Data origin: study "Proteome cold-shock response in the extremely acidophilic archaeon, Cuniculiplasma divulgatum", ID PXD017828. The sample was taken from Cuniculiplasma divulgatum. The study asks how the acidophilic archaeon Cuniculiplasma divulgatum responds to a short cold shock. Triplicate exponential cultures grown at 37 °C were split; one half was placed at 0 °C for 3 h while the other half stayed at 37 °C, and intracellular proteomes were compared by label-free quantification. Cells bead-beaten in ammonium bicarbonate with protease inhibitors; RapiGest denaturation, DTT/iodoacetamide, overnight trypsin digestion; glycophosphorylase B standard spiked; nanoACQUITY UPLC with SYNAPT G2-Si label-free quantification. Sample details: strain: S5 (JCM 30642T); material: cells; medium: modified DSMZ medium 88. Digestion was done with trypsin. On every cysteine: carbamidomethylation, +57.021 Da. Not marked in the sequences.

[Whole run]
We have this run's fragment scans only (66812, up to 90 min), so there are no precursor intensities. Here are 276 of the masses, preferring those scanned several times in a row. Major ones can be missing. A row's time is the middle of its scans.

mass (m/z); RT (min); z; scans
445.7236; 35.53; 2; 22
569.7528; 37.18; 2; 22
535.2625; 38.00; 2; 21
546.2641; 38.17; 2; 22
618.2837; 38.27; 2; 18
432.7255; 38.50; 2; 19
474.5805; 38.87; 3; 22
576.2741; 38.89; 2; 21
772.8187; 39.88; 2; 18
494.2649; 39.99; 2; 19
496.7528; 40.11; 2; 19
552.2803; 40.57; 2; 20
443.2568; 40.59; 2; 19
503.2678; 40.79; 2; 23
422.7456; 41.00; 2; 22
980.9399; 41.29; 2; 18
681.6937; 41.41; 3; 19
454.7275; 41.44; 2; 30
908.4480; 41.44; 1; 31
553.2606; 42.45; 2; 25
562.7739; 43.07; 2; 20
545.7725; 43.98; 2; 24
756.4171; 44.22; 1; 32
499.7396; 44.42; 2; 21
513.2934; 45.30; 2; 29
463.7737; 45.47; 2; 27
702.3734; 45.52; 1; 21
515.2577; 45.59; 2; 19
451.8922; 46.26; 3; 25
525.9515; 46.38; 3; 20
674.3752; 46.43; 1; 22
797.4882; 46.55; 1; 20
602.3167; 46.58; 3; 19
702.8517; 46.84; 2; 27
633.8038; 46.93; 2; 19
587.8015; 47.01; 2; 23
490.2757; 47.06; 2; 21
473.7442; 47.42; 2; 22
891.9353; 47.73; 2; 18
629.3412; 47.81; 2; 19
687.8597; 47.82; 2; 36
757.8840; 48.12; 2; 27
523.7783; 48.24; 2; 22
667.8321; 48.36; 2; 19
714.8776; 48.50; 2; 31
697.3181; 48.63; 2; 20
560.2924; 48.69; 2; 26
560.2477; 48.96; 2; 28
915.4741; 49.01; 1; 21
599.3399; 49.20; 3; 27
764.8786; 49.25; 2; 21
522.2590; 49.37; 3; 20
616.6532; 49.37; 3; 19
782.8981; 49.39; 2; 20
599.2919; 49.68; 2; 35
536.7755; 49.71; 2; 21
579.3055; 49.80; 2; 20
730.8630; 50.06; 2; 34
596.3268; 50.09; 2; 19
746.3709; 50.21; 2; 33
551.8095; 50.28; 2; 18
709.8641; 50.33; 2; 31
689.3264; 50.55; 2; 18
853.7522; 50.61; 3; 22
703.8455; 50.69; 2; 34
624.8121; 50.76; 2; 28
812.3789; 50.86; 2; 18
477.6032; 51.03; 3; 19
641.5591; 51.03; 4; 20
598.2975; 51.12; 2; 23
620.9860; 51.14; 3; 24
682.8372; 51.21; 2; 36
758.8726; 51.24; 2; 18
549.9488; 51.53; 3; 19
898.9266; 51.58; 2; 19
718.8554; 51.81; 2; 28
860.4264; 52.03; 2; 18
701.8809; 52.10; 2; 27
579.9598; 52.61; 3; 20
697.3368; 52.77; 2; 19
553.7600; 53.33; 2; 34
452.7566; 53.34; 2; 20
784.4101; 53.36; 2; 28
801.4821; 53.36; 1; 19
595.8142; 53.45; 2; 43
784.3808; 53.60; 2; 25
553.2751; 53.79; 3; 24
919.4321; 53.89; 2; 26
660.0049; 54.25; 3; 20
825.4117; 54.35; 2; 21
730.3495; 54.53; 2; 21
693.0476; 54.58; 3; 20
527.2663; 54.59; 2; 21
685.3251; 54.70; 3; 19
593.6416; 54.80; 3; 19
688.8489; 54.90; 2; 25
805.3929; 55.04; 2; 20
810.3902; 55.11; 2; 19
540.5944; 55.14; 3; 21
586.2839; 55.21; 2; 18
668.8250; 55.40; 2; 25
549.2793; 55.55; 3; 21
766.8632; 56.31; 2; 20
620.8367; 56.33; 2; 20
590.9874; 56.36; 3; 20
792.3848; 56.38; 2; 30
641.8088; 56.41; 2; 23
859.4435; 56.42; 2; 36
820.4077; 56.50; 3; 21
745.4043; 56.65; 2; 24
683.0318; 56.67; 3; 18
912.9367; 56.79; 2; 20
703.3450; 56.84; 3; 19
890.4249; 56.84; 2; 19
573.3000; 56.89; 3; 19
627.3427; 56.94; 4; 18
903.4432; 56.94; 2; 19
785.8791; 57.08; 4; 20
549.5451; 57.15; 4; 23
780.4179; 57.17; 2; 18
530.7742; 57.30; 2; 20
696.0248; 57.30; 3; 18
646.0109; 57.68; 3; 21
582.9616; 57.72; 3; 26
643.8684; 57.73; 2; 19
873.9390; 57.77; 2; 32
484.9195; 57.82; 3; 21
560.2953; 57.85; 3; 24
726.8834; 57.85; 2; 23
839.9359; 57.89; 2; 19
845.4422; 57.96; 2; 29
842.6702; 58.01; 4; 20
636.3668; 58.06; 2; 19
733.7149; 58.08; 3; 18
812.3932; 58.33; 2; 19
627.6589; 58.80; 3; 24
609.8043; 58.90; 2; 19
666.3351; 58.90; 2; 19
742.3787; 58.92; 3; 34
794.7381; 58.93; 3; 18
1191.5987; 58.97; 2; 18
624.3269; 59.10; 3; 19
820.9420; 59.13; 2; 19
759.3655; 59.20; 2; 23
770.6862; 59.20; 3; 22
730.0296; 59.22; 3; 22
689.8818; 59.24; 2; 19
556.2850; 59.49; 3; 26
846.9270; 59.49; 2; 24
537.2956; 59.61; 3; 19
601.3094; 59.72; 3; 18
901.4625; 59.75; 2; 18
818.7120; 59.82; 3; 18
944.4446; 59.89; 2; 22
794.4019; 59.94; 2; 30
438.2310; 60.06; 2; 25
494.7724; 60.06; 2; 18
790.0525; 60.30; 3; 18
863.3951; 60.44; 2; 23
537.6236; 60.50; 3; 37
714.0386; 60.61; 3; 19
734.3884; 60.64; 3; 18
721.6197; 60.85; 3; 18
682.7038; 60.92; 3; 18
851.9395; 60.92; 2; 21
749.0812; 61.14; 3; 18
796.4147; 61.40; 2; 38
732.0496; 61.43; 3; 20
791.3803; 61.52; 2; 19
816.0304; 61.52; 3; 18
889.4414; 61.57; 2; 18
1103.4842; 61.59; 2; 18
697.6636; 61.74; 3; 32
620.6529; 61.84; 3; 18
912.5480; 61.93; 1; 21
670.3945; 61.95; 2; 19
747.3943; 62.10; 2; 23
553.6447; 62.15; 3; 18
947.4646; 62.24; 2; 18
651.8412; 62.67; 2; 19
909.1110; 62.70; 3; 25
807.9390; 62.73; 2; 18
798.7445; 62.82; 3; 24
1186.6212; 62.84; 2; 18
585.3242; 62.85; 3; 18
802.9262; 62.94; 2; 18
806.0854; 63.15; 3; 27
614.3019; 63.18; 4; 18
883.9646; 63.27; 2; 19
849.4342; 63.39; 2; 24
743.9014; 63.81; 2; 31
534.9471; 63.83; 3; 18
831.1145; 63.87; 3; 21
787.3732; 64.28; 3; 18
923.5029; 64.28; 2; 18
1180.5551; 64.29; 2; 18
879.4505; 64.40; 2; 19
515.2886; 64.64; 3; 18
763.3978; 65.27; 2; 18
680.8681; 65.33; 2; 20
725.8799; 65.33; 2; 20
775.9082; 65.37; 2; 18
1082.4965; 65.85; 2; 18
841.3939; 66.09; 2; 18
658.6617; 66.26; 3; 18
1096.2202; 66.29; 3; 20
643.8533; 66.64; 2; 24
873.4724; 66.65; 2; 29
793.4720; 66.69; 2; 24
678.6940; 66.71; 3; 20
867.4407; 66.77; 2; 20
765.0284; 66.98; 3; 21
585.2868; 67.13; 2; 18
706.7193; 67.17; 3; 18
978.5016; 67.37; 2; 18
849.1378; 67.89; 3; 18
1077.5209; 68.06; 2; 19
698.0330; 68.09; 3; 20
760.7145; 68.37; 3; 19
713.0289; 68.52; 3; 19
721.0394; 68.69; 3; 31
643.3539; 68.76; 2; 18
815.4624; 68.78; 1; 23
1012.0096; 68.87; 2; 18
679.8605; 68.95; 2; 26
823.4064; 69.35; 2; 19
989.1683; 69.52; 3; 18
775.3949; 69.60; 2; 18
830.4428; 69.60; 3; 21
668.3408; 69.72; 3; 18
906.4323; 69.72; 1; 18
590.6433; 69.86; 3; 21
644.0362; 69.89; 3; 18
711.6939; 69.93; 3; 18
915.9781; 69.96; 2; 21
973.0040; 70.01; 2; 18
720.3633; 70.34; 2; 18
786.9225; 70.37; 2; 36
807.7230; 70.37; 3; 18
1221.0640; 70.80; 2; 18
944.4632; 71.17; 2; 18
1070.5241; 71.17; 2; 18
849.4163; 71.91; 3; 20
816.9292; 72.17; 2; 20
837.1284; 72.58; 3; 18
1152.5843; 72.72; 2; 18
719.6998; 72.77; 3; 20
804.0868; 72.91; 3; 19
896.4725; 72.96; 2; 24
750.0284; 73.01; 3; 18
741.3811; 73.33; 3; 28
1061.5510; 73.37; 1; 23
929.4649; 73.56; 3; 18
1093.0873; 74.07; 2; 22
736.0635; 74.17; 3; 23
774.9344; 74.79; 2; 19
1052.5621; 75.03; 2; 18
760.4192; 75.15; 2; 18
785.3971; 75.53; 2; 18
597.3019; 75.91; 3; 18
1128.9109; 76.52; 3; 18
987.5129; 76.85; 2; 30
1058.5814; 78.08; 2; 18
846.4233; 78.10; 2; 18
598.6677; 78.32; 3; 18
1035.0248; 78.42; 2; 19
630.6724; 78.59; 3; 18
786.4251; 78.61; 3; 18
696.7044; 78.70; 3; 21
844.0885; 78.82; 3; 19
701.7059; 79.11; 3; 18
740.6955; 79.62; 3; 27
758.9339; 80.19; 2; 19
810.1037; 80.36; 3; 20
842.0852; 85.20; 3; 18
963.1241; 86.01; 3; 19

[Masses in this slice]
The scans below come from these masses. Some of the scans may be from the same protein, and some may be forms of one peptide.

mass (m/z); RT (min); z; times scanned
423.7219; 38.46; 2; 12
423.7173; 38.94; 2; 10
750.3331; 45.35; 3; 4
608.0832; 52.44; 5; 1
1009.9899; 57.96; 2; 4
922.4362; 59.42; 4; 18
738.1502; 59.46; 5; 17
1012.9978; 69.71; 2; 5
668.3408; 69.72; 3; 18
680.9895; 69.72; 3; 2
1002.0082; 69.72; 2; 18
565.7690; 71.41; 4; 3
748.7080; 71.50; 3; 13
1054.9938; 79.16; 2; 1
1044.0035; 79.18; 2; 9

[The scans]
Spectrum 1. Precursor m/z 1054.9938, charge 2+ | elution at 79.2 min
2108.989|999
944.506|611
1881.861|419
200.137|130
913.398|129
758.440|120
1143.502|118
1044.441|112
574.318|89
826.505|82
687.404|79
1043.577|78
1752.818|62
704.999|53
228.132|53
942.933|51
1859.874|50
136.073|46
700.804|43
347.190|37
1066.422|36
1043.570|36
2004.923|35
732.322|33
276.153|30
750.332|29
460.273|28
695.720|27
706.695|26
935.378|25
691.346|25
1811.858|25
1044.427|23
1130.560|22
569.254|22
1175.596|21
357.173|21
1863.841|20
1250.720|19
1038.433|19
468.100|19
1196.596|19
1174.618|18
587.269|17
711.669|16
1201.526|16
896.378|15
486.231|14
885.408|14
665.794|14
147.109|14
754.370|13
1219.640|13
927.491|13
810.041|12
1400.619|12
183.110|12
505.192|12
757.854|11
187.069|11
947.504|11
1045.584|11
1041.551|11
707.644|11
Leading candidate: NIEETYYMVGEALNLAEK, carrying a sodium ion in place of a proton (+21.982 Da) at an undetermined site
Posterior probability: 90%
Fragment annotation: precursor (2108.989), y16 (1881.861), a2 (200.137), b7 (913.398), y7 (758.440), b9 (1143.502), b8 (1044.441), y5 (574.318), y6 (687.404), y15 (1752.818), b2 (228.132), immonium Y (136.073), y3 (347.190), b6-H2O (732.322), y2 (276.153), b6 (750.332), y4 (460.273), b5-H2O (569.254), b3 (357.173), y16-H2O (1863.841), y11 (1196.596), b5 (587.269), b7-NH3 (896.378)

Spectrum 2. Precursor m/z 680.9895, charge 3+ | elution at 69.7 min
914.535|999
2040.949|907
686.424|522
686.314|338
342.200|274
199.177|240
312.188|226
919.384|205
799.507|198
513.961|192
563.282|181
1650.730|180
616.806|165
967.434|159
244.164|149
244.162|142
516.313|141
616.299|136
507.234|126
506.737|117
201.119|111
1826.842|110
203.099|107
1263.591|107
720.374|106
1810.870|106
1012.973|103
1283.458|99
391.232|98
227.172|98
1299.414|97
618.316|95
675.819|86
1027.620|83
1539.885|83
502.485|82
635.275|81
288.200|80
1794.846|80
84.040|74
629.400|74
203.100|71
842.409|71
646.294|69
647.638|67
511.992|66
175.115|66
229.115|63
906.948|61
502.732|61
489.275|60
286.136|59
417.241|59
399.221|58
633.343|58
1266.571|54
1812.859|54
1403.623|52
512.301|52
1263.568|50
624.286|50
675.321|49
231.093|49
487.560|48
Leading candidate: TEQGDLLQVLGASQGDFPK and a calcium ion in place of two protons (+37.947 Da), position not fixed by the fragments
Posterior probability: 30%
Fragment annotation: precursor (2040.949), y5 (563.282), b16 (1650.730), y2 (244.164), b12 (1263.591), y17 (1810.870), y3 (391.232), a2 (203.100), precursor-NH3+++ (675.321)

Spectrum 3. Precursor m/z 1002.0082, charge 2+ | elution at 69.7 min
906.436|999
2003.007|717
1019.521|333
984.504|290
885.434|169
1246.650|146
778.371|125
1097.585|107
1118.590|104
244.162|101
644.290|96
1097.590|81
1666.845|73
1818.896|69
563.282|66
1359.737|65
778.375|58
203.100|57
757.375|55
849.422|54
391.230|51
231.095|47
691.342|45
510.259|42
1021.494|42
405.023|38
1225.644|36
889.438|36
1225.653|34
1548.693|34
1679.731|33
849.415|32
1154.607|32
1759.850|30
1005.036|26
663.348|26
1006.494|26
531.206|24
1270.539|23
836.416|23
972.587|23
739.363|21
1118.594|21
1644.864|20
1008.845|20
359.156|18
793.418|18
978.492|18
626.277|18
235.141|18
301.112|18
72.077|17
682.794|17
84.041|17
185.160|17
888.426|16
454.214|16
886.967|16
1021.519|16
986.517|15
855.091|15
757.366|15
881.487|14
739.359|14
Leading candidate: TEQGDLLQVLGASQGDFPK
Posterior probability: 99%
Fragment annotation: y9 (906.436), precursor (2003.007), y10 (1019.521), b9 (984.504), b8 (885.434), y12 (1246.650), b10 (1097.585), y11 (1118.590), y2 (244.162), b6 (644.290), y5 (563.282), y13 (1359.737), y7 (778.375), a2 (203.100), b7 (757.375), y3 (391.230), b2 (231.095), y6 (691.342), y10++ (510.259), b12 (1225.644), y8 (849.415), b11 (1154.607), b17 (1759.850), b5 (531.206), b7-H2O (739.363), y16 (1644.864), b3 (359.156), b6-H2O (626.277), y9-H2O (888.426), y17++ (886.967)

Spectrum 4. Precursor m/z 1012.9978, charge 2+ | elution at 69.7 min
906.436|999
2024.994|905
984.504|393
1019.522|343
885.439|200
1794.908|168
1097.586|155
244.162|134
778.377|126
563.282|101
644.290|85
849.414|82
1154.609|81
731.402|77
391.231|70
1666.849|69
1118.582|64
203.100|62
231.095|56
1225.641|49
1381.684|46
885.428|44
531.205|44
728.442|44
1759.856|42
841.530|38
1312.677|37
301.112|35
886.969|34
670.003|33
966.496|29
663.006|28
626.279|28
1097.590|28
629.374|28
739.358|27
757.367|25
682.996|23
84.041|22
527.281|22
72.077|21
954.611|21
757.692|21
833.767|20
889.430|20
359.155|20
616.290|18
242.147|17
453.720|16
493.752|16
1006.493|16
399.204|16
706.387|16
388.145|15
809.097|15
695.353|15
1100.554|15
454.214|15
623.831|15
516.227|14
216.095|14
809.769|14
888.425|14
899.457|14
Leading candidate: unknown

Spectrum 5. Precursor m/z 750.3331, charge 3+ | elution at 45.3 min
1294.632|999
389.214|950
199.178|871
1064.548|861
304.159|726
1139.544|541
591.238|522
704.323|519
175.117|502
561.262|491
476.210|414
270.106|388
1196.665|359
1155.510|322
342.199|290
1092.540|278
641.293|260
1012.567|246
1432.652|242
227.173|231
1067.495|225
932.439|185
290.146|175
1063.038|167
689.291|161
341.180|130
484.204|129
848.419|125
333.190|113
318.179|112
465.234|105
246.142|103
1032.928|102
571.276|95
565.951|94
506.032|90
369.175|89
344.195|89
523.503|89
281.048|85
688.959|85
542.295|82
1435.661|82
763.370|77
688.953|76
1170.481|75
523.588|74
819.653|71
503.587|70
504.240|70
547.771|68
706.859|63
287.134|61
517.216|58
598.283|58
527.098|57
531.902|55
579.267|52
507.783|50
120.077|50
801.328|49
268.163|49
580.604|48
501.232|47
Leading candidate: ALPGTPNLMHNEDSDEHDEK
Posterior probability: 60%
Fragment annotation: y18+++ 13C (689.291), y18++ (1032.928), y18+++ (688.959)

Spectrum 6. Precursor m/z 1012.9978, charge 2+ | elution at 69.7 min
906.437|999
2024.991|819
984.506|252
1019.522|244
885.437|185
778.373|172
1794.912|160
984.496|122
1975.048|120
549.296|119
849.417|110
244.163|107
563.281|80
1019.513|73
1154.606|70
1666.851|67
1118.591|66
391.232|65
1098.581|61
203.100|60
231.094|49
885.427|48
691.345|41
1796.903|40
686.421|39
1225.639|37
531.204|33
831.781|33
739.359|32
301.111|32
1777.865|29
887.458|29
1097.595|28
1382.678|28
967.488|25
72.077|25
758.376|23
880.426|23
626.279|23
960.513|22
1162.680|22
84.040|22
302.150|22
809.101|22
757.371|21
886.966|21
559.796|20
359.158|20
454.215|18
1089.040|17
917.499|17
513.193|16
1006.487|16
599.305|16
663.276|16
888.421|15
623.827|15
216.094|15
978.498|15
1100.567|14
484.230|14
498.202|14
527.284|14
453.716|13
Against scan 3, this peptide measures about 21.98 Da heavier. Recurring here: scan 3's y3, y5, y6, y7, y8, y9, y10 and y11. Moved by the same mass: that scan's b9 to 1006.487, y16 to 1666.851.
Leading candidate: TEQGDLLQVLGASQGDFPK with a sodium ion in place of a proton (+21.982 Da); the site is not settled
Posterior probability: 90%
Fragment annotation: y9 (906.437), precursor (2024.991), y7 (778.373), y17 (1794.912), y8 (849.417), y2 (244.163), y5 (563.281), y10 (1019.513), y16 (1666.851), y11 (1118.591), y3 (391.232), a2 (203.100), b2 (231.094), y6 (691.345), y17-NH3 (1777.865), y11++ (559.796), b3 (359.158), b9 (1006.487), y9-H2O (888.421), y12++ (623.827), y11-H2O (1100.567), y9++ (453.716)

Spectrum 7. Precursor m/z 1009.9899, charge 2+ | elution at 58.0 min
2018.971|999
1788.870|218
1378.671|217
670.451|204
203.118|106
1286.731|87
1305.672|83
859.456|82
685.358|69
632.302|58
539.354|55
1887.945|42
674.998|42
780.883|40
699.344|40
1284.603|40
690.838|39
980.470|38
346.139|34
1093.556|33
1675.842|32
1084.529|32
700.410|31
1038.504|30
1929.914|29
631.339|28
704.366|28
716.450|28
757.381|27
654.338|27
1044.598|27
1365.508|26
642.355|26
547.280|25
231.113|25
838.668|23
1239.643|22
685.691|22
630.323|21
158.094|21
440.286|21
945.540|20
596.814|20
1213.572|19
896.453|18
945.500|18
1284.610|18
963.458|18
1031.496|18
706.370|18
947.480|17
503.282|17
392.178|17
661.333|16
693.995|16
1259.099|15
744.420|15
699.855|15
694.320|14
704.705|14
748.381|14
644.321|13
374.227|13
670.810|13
Leading candidate: MVDLYLAEHDETVENLK
Posterior probability: 99%
Fragment annotation: precursor (2018.971), y15 (1788.870), a2 (203.118), y16 (1887.945), y13++ (780.883), y12++ (699.344), y12-NH3++ (690.838), b3 (346.139), y9 (1084.529), b2 (231.113), y10 (1213.572), y11 (1284.610), y8 (947.480), y4 (503.282)

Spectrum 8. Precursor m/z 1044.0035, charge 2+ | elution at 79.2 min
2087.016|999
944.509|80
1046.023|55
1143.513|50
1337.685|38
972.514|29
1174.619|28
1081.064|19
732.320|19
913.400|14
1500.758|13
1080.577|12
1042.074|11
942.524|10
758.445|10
Compared with scan 1, this peptide measures about 21.98 Da lighter. Shared peaks include scan 1's b7, b9 and y7. Shifted by that mass: that scan's y11 to 1174.619.
Leading candidate: NIEETYYMVGEALNLAEK
Posterior probability: 90%
Fragment annotation: precursor (2087.016), y9 (944.509), b9 (1143.513), y12 (1337.685), y11 (1174.619), b6-H2O (732.320), b7 (913.400), y13 (1500.758), y7 (758.445)

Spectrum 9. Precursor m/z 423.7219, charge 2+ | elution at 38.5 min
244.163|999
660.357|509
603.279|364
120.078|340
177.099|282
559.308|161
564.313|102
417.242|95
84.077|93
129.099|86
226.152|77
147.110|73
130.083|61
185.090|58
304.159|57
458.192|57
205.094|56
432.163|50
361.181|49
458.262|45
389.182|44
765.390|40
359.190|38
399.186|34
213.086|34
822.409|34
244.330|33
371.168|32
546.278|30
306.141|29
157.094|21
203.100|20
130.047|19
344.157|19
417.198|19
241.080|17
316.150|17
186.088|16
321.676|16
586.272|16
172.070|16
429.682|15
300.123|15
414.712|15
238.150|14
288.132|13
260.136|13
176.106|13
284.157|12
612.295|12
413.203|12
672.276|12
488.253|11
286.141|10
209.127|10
Leading candidate: no reliable match

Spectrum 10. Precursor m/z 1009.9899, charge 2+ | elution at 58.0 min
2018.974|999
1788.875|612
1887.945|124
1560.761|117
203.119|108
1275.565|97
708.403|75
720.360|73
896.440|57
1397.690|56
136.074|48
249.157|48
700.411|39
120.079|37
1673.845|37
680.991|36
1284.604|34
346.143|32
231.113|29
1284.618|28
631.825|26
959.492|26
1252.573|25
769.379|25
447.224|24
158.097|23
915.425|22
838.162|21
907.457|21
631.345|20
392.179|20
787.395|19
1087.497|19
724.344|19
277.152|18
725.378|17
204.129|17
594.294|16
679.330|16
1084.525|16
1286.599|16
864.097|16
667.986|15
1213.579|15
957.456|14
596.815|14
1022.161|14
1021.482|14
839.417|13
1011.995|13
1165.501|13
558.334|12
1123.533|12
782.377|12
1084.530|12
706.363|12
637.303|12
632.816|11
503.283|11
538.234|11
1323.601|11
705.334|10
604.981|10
The same precursor as scan 7 and at about the same time. Recurring here: that scan's b2, b3, y4, y9, y10, y11, y15 and y16.
Leading candidate: MVDLYLAEHDETVENLK
Posterior probability: 99%
Fragment annotation: precursor (2018.974), y15 (1788.875), y16 (1887.945), y13 (1560.761), a2 (203.119), y12 (1397.690), immonium Y (136.074), y14 (1673.845), y11 (1284.604), b3 (346.143), b2 (231.113), y9 (1084.525), y10 (1213.579), y4 (503.283)

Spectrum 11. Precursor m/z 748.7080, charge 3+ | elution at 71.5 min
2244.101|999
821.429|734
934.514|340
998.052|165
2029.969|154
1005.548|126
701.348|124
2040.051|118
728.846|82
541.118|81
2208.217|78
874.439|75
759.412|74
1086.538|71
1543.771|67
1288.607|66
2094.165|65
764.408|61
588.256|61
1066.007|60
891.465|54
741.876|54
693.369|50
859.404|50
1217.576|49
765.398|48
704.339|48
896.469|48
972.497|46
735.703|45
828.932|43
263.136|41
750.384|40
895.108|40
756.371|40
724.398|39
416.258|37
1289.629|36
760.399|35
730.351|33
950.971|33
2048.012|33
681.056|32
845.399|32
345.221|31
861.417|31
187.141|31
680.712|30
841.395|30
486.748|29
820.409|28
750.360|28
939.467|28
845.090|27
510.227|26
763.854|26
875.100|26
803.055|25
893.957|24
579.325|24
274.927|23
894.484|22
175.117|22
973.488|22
Leading candidate: unknown

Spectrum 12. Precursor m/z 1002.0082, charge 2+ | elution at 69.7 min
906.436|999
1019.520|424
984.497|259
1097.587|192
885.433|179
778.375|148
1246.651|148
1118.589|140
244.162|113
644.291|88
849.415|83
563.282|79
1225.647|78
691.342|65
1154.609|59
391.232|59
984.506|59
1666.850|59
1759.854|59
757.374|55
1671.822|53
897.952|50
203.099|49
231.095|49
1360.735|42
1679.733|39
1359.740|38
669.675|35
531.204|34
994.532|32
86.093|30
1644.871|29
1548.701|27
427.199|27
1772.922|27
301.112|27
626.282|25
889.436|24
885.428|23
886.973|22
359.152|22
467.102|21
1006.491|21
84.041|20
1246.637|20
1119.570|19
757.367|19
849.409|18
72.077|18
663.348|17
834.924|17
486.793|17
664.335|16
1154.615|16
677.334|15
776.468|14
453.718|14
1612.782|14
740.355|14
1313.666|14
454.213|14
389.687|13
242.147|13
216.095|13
The same precursor as scan 3 and at about the same time. Recurring here: that scan's y8, y9, y10, y11, y12, y13, y16 and y17++.
Leading candidate: TEQGDLLQVLGASQGDFPK
Posterior probability: 99%
Fragment annotation: y9 (906.436), y10 (1019.520), b9 (984.497), b10 (1097.587), b8 (885.433), y7 (778.375), y11 (1118.589), y2 (244.162), b6 (644.291), y5 (563.282), b12 (1225.647), y6 (691.342), b11 (1154.609), y3 (391.232), b17 (1759.854), b7 (757.374), a2 (203.099), b2 (231.095), y13 13C (1360.735), y13 (1359.740), b5 (531.204), y16 (1644.871), y17 (1772.922), internal QGD (301.112), b6-H2O (626.282), y17++ (886.973), b3 (359.152), y12 (1246.637), y8 (849.409), y9++ (453.718), b16 (1612.782), b7-NH3 (740.355)

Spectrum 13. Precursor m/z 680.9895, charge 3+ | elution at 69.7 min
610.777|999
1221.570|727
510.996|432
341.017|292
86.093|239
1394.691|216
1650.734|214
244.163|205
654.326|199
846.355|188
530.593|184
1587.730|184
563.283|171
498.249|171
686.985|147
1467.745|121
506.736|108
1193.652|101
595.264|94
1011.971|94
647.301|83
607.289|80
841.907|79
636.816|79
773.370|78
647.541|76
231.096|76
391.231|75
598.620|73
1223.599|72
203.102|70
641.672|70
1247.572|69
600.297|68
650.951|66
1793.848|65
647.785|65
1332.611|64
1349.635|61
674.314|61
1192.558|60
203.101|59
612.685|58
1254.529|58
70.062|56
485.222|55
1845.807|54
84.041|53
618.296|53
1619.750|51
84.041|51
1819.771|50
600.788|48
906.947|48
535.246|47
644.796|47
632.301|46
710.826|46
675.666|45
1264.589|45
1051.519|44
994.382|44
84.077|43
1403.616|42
Leading candidate: TEQGDLLQVLGASQGDFPK with a calcium ion in place of two protons (+37.947 Da) (unlocalised)
Posterior probability: 40%
Fragment annotation: b16 (1650.734), y2 (244.163), y5 (563.283), y16++ (841.907), b2 (231.096), y3 (391.231), a2 (203.102), y17-NH3 (1793.848), b13-H2O (1332.611), y6-NH3 (674.314), b11 (1192.558)

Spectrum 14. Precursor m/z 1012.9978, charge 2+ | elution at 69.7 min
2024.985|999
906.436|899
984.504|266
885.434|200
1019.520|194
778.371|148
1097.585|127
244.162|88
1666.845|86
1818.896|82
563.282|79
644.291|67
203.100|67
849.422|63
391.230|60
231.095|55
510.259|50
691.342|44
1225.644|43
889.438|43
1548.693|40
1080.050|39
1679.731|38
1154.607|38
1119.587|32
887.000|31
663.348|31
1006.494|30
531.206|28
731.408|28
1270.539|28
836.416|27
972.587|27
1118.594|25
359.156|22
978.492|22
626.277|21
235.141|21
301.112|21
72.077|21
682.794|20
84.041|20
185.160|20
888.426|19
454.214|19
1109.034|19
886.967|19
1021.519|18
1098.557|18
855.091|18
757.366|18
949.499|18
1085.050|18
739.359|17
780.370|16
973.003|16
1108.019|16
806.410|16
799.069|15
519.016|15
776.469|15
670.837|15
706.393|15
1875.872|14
Same neutral mass and time as scan 6, whose y5, y6, y7, y8, y9, y10, y11 and y16 are here too. So this is probably the same peptide, though this scan can't settle it alone.
Leading candidate: no confident match

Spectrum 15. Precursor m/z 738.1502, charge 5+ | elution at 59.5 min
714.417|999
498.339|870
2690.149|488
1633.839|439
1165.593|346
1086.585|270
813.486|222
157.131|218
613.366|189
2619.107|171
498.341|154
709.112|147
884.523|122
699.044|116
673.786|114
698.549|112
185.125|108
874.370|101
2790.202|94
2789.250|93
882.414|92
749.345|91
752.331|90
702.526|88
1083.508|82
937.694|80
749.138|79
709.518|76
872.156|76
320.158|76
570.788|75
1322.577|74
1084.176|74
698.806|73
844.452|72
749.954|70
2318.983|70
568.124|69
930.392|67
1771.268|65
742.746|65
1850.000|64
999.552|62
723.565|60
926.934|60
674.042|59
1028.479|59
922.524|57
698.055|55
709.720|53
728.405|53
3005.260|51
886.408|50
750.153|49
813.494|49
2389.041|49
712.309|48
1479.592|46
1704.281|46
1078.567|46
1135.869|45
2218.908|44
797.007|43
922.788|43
Leading candidate: ALPGTPNLMHNEDSDEHDEKGDVVSDAVTDPLIR
Posterior probability: 90%
Fragment annotation: y6 (714.417), y4 (498.339), y10 (1086.585), y7 (813.486), y5 (613.366), y8 (884.523), y9 (999.552), y31+++ (1135.869)

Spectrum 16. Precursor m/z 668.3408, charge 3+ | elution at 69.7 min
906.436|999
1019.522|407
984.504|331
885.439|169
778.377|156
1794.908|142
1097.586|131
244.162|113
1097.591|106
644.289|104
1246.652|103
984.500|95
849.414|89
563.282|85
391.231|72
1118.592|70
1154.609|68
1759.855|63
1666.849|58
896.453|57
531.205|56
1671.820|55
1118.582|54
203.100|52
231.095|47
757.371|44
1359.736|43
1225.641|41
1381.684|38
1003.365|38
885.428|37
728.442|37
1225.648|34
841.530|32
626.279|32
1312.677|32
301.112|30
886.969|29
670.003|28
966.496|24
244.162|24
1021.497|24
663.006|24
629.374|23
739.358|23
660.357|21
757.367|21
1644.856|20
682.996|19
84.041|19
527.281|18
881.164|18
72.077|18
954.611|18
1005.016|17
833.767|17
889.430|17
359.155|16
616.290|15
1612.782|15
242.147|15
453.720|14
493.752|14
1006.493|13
The same neutral mass as scan 3, at another charge and at about the same time. The peaks in common include that scan's y8, y9, y10, y11, y12, y13, y16 and y17++.
Leading candidate: TEQGDLLQVLGASQGDFPK
Posterior probability: 99%
Fragment annotation: y9 (906.436), y10 (1019.522), y7 (778.377), b10 (1097.586), y2 (244.162), b6 (644.289), y12 (1246.652), b9 (984.500), y8 (849.414), y5 (563.282), y3 (391.231), b11 (1154.609), b17 (1759.855), b5 (531.205), y11 (1118.582), a2 (203.100), b2 (231.095), b7 (757.371), y13 (1359.736), b12 (1225.641), b8 (885.428), b6-H2O (626.279), b13 (1312.677), y17++ (886.969), b9-H2O (966.496), b7-H2O (739.358), y16 (1644.856), b3 (359.155), a6 (616.290), b16 (1612.782), y9++ (453.720)

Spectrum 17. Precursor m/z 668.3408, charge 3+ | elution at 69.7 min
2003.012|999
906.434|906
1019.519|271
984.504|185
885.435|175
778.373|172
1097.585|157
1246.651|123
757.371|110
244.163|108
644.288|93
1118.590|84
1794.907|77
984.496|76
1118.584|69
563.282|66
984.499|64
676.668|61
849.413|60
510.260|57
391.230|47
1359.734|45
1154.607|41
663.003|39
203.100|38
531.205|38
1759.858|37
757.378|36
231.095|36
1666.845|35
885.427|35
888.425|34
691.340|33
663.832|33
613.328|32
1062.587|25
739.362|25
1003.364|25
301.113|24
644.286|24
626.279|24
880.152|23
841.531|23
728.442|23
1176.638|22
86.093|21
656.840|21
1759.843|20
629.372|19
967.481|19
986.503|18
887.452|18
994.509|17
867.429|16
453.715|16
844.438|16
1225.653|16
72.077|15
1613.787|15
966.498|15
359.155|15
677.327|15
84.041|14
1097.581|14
Same precursor as scan 16 and at about the same time. Recurring here: scan 16's y7, y8, y9, y9++, y10, y11, y12 and y13.
Leading candidate: TEQGDLLQVLGASQGDFPK
Posterior probability: 99%
Fragment annotation: precursor (2003.012), y9 (906.434), y10 (1019.519), y7 (778.373), b10 (1097.585), y12 (1246.651), b7 (757.371), y2 (244.163), b6 (644.288), y11 (1118.584), y5 (563.282), b9 (984.499), y8 (849.413), y10++ (510.260), y3 (391.230), y13 (1359.734), b11 (1154.607), a2 (203.100), b5 (531.205), b2 (231.095), b8 (885.427), y9-H2O (888.425), y6 (691.340), b7-H2O (739.362), internal QGD (301.113), b6-H2O (626.279), b17 (1759.843), b9-NH3 (967.481), b8-H2O (867.429), y9++ (453.715), b12 (1225.653), b9-H2O (966.498), b3 (359.155)

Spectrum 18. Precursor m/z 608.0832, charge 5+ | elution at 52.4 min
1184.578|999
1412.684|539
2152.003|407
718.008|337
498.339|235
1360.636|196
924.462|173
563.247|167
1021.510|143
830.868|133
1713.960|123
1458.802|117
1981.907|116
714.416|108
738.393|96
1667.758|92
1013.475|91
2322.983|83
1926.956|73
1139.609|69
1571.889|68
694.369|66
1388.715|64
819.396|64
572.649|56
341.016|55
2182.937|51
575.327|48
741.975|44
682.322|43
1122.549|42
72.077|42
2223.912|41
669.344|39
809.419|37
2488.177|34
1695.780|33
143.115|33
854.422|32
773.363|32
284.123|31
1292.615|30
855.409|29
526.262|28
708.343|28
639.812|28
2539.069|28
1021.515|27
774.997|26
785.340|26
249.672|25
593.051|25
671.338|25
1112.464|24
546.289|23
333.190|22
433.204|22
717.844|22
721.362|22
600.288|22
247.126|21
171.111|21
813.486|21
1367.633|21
Leading candidate: no reliable match

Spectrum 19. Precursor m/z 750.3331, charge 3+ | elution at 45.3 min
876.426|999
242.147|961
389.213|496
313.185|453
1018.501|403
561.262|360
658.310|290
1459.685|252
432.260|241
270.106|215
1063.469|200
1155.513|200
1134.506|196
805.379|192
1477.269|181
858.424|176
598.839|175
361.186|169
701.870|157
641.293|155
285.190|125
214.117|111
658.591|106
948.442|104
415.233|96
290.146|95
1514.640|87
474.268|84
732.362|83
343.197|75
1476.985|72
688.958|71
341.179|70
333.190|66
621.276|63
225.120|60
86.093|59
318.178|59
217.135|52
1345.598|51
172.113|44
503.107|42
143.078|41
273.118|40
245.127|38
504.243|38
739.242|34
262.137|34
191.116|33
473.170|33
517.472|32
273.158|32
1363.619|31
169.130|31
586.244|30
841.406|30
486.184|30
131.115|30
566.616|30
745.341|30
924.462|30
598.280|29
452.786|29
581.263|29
Leading candidate: ALPGTPNLMHNEDSDEHDEK
Posterior probability: 60%
Fragment annotation: b14-H2O (1459.685), y18+++ (688.958)

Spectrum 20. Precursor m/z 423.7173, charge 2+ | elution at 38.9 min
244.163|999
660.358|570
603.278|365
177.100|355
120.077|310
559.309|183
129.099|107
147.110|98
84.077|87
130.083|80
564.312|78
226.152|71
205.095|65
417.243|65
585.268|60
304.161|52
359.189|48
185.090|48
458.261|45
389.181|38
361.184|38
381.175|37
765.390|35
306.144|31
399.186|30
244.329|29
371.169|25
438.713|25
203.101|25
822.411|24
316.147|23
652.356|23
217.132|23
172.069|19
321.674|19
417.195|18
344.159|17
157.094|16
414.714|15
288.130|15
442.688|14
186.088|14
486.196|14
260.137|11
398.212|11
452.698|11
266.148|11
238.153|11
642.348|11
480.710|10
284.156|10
Leading candidate: no confident match

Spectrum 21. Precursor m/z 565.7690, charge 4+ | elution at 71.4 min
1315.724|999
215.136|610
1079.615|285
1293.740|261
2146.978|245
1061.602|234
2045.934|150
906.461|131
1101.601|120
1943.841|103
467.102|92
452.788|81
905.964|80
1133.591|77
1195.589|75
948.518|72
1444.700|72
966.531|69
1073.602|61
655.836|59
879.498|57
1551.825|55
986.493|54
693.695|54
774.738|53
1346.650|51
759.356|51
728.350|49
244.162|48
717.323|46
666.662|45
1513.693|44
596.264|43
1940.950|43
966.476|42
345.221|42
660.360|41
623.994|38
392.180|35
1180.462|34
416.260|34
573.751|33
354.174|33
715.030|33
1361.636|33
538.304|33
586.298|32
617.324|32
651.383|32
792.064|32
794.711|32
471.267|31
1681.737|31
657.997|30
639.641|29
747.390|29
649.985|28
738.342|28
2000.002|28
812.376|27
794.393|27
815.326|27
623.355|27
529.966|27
Leading candidate: no reliable match

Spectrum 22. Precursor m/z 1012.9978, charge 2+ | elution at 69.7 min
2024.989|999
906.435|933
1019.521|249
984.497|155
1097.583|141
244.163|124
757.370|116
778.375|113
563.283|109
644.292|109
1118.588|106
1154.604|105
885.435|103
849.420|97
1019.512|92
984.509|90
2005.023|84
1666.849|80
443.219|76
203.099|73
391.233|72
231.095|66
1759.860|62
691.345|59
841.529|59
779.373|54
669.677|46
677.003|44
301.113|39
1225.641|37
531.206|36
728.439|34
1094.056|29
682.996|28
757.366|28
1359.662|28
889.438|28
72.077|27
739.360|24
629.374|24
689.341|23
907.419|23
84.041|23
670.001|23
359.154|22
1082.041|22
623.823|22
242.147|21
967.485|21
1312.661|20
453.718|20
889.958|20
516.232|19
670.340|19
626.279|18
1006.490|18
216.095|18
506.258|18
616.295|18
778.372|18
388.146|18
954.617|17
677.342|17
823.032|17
Leading candidate: unidentified

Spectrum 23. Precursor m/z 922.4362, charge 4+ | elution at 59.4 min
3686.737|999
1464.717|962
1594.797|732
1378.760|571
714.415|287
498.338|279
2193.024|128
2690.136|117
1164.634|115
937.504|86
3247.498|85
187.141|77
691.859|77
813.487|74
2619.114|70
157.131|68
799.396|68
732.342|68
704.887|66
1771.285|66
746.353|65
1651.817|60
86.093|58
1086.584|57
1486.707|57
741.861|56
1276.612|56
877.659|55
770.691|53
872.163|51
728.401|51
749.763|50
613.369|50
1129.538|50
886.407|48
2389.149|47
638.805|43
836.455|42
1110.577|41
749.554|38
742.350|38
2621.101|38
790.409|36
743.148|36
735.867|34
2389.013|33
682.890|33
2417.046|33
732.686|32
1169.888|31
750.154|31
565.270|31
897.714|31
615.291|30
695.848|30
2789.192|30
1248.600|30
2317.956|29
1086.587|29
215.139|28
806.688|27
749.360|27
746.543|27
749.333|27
The same neutral mass as scan 15, in a different charge state and at about the same time. Shared peaks include scan 15's y4, y5, y6, y7 and y10.
Leading candidate: ALPGTPNLMHNEDSDEHDEKGDVVSDAVTDPLIR
Posterior probability: 60%
Fragment annotation: precursor (3686.737), y6 (714.415), y4 (498.338), y20-NH3 (2193.024), y29 (3247.498), y13-NH3++ (691.859), y7 (813.487), y10 (1086.584), y5 (613.369)

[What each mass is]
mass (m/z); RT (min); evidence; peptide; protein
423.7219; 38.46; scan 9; unlabelled; -
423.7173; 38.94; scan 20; unlabelled; -
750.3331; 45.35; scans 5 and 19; ALPGTPNLMHNEDSDEHDEK (uncertain); 2-oxoglutarate synthase subunit KorA (A0A1N5SMJ9), if the peptide is right
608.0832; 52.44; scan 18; unlabelled; -
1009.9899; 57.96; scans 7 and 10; MVDLYLAEHDETVENLK; 2-oxoglutarate synthase subunit KorA (A0A1N5SMJ9)
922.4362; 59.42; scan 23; ALPGTPNLMHNEDSDEHDEKGDVVSDAVTDPLIR (uncertain); 2-oxoglutarate synthase subunit KorA (A0A1N5SMJ9), if the peptide is right
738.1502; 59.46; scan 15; ALPGTPNLMHNEDSDEHDEKGDVVSDAVTDPLIR; 2-oxoglutarate synthase subunit KorA (A0A1N5SMJ9)
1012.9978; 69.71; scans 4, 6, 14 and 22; TEQGDLLQVLGASQGDFPK with a sodium ion in place of a proton (+21.982 Da); the site is not settled; 2-oxoglutarate synthase subunit KorA (A0A1N5SMJ9)
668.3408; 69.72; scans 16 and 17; TEQGDLLQVLGASQGDFPK; 2-oxoglutarate synthase subunit KorA (A0A1N5SMJ9)
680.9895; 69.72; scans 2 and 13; TEQGDLLQVLGASQGDFPK, carrying a calcium ion in place of two protons (+37.947 Da) at an undetermined site (only a guess); 2-oxoglutarate synthase subunit KorA (A0A1N5SMJ9), if the peptide is right
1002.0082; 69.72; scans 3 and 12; TEQGDLLQVLGASQGDFPK; 2-oxoglutarate synthase subunit KorA (A0A1N5SMJ9)
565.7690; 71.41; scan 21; unlabelled; -
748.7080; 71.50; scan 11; unlabelled; -
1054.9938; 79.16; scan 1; NIEETYYMVGEALNLAEK + a sodium ion in place of a proton (+21.982 Da) (site open); 2-oxoglutarate synthase subunit KorA (A0A1N5SMJ9)
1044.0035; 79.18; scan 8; NIEETYYMVGEALNLAEK; 2-oxoglutarate synthase subunit KorA (A0A1N5SMJ9)

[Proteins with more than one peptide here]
- Scans 1, 3, 6, 7, 8, 10, 12, 15, 16 and 17: 4 peptides of 2-oxoglutarate synthase subunit KorA (CSP5_0284, A0A1N5SMJ9). These scans cover residues 316-334, 341-358, 366-382 and 414-447 of its 578 residues. Scans 2, 5, 13, 19 and 23 may belong here too.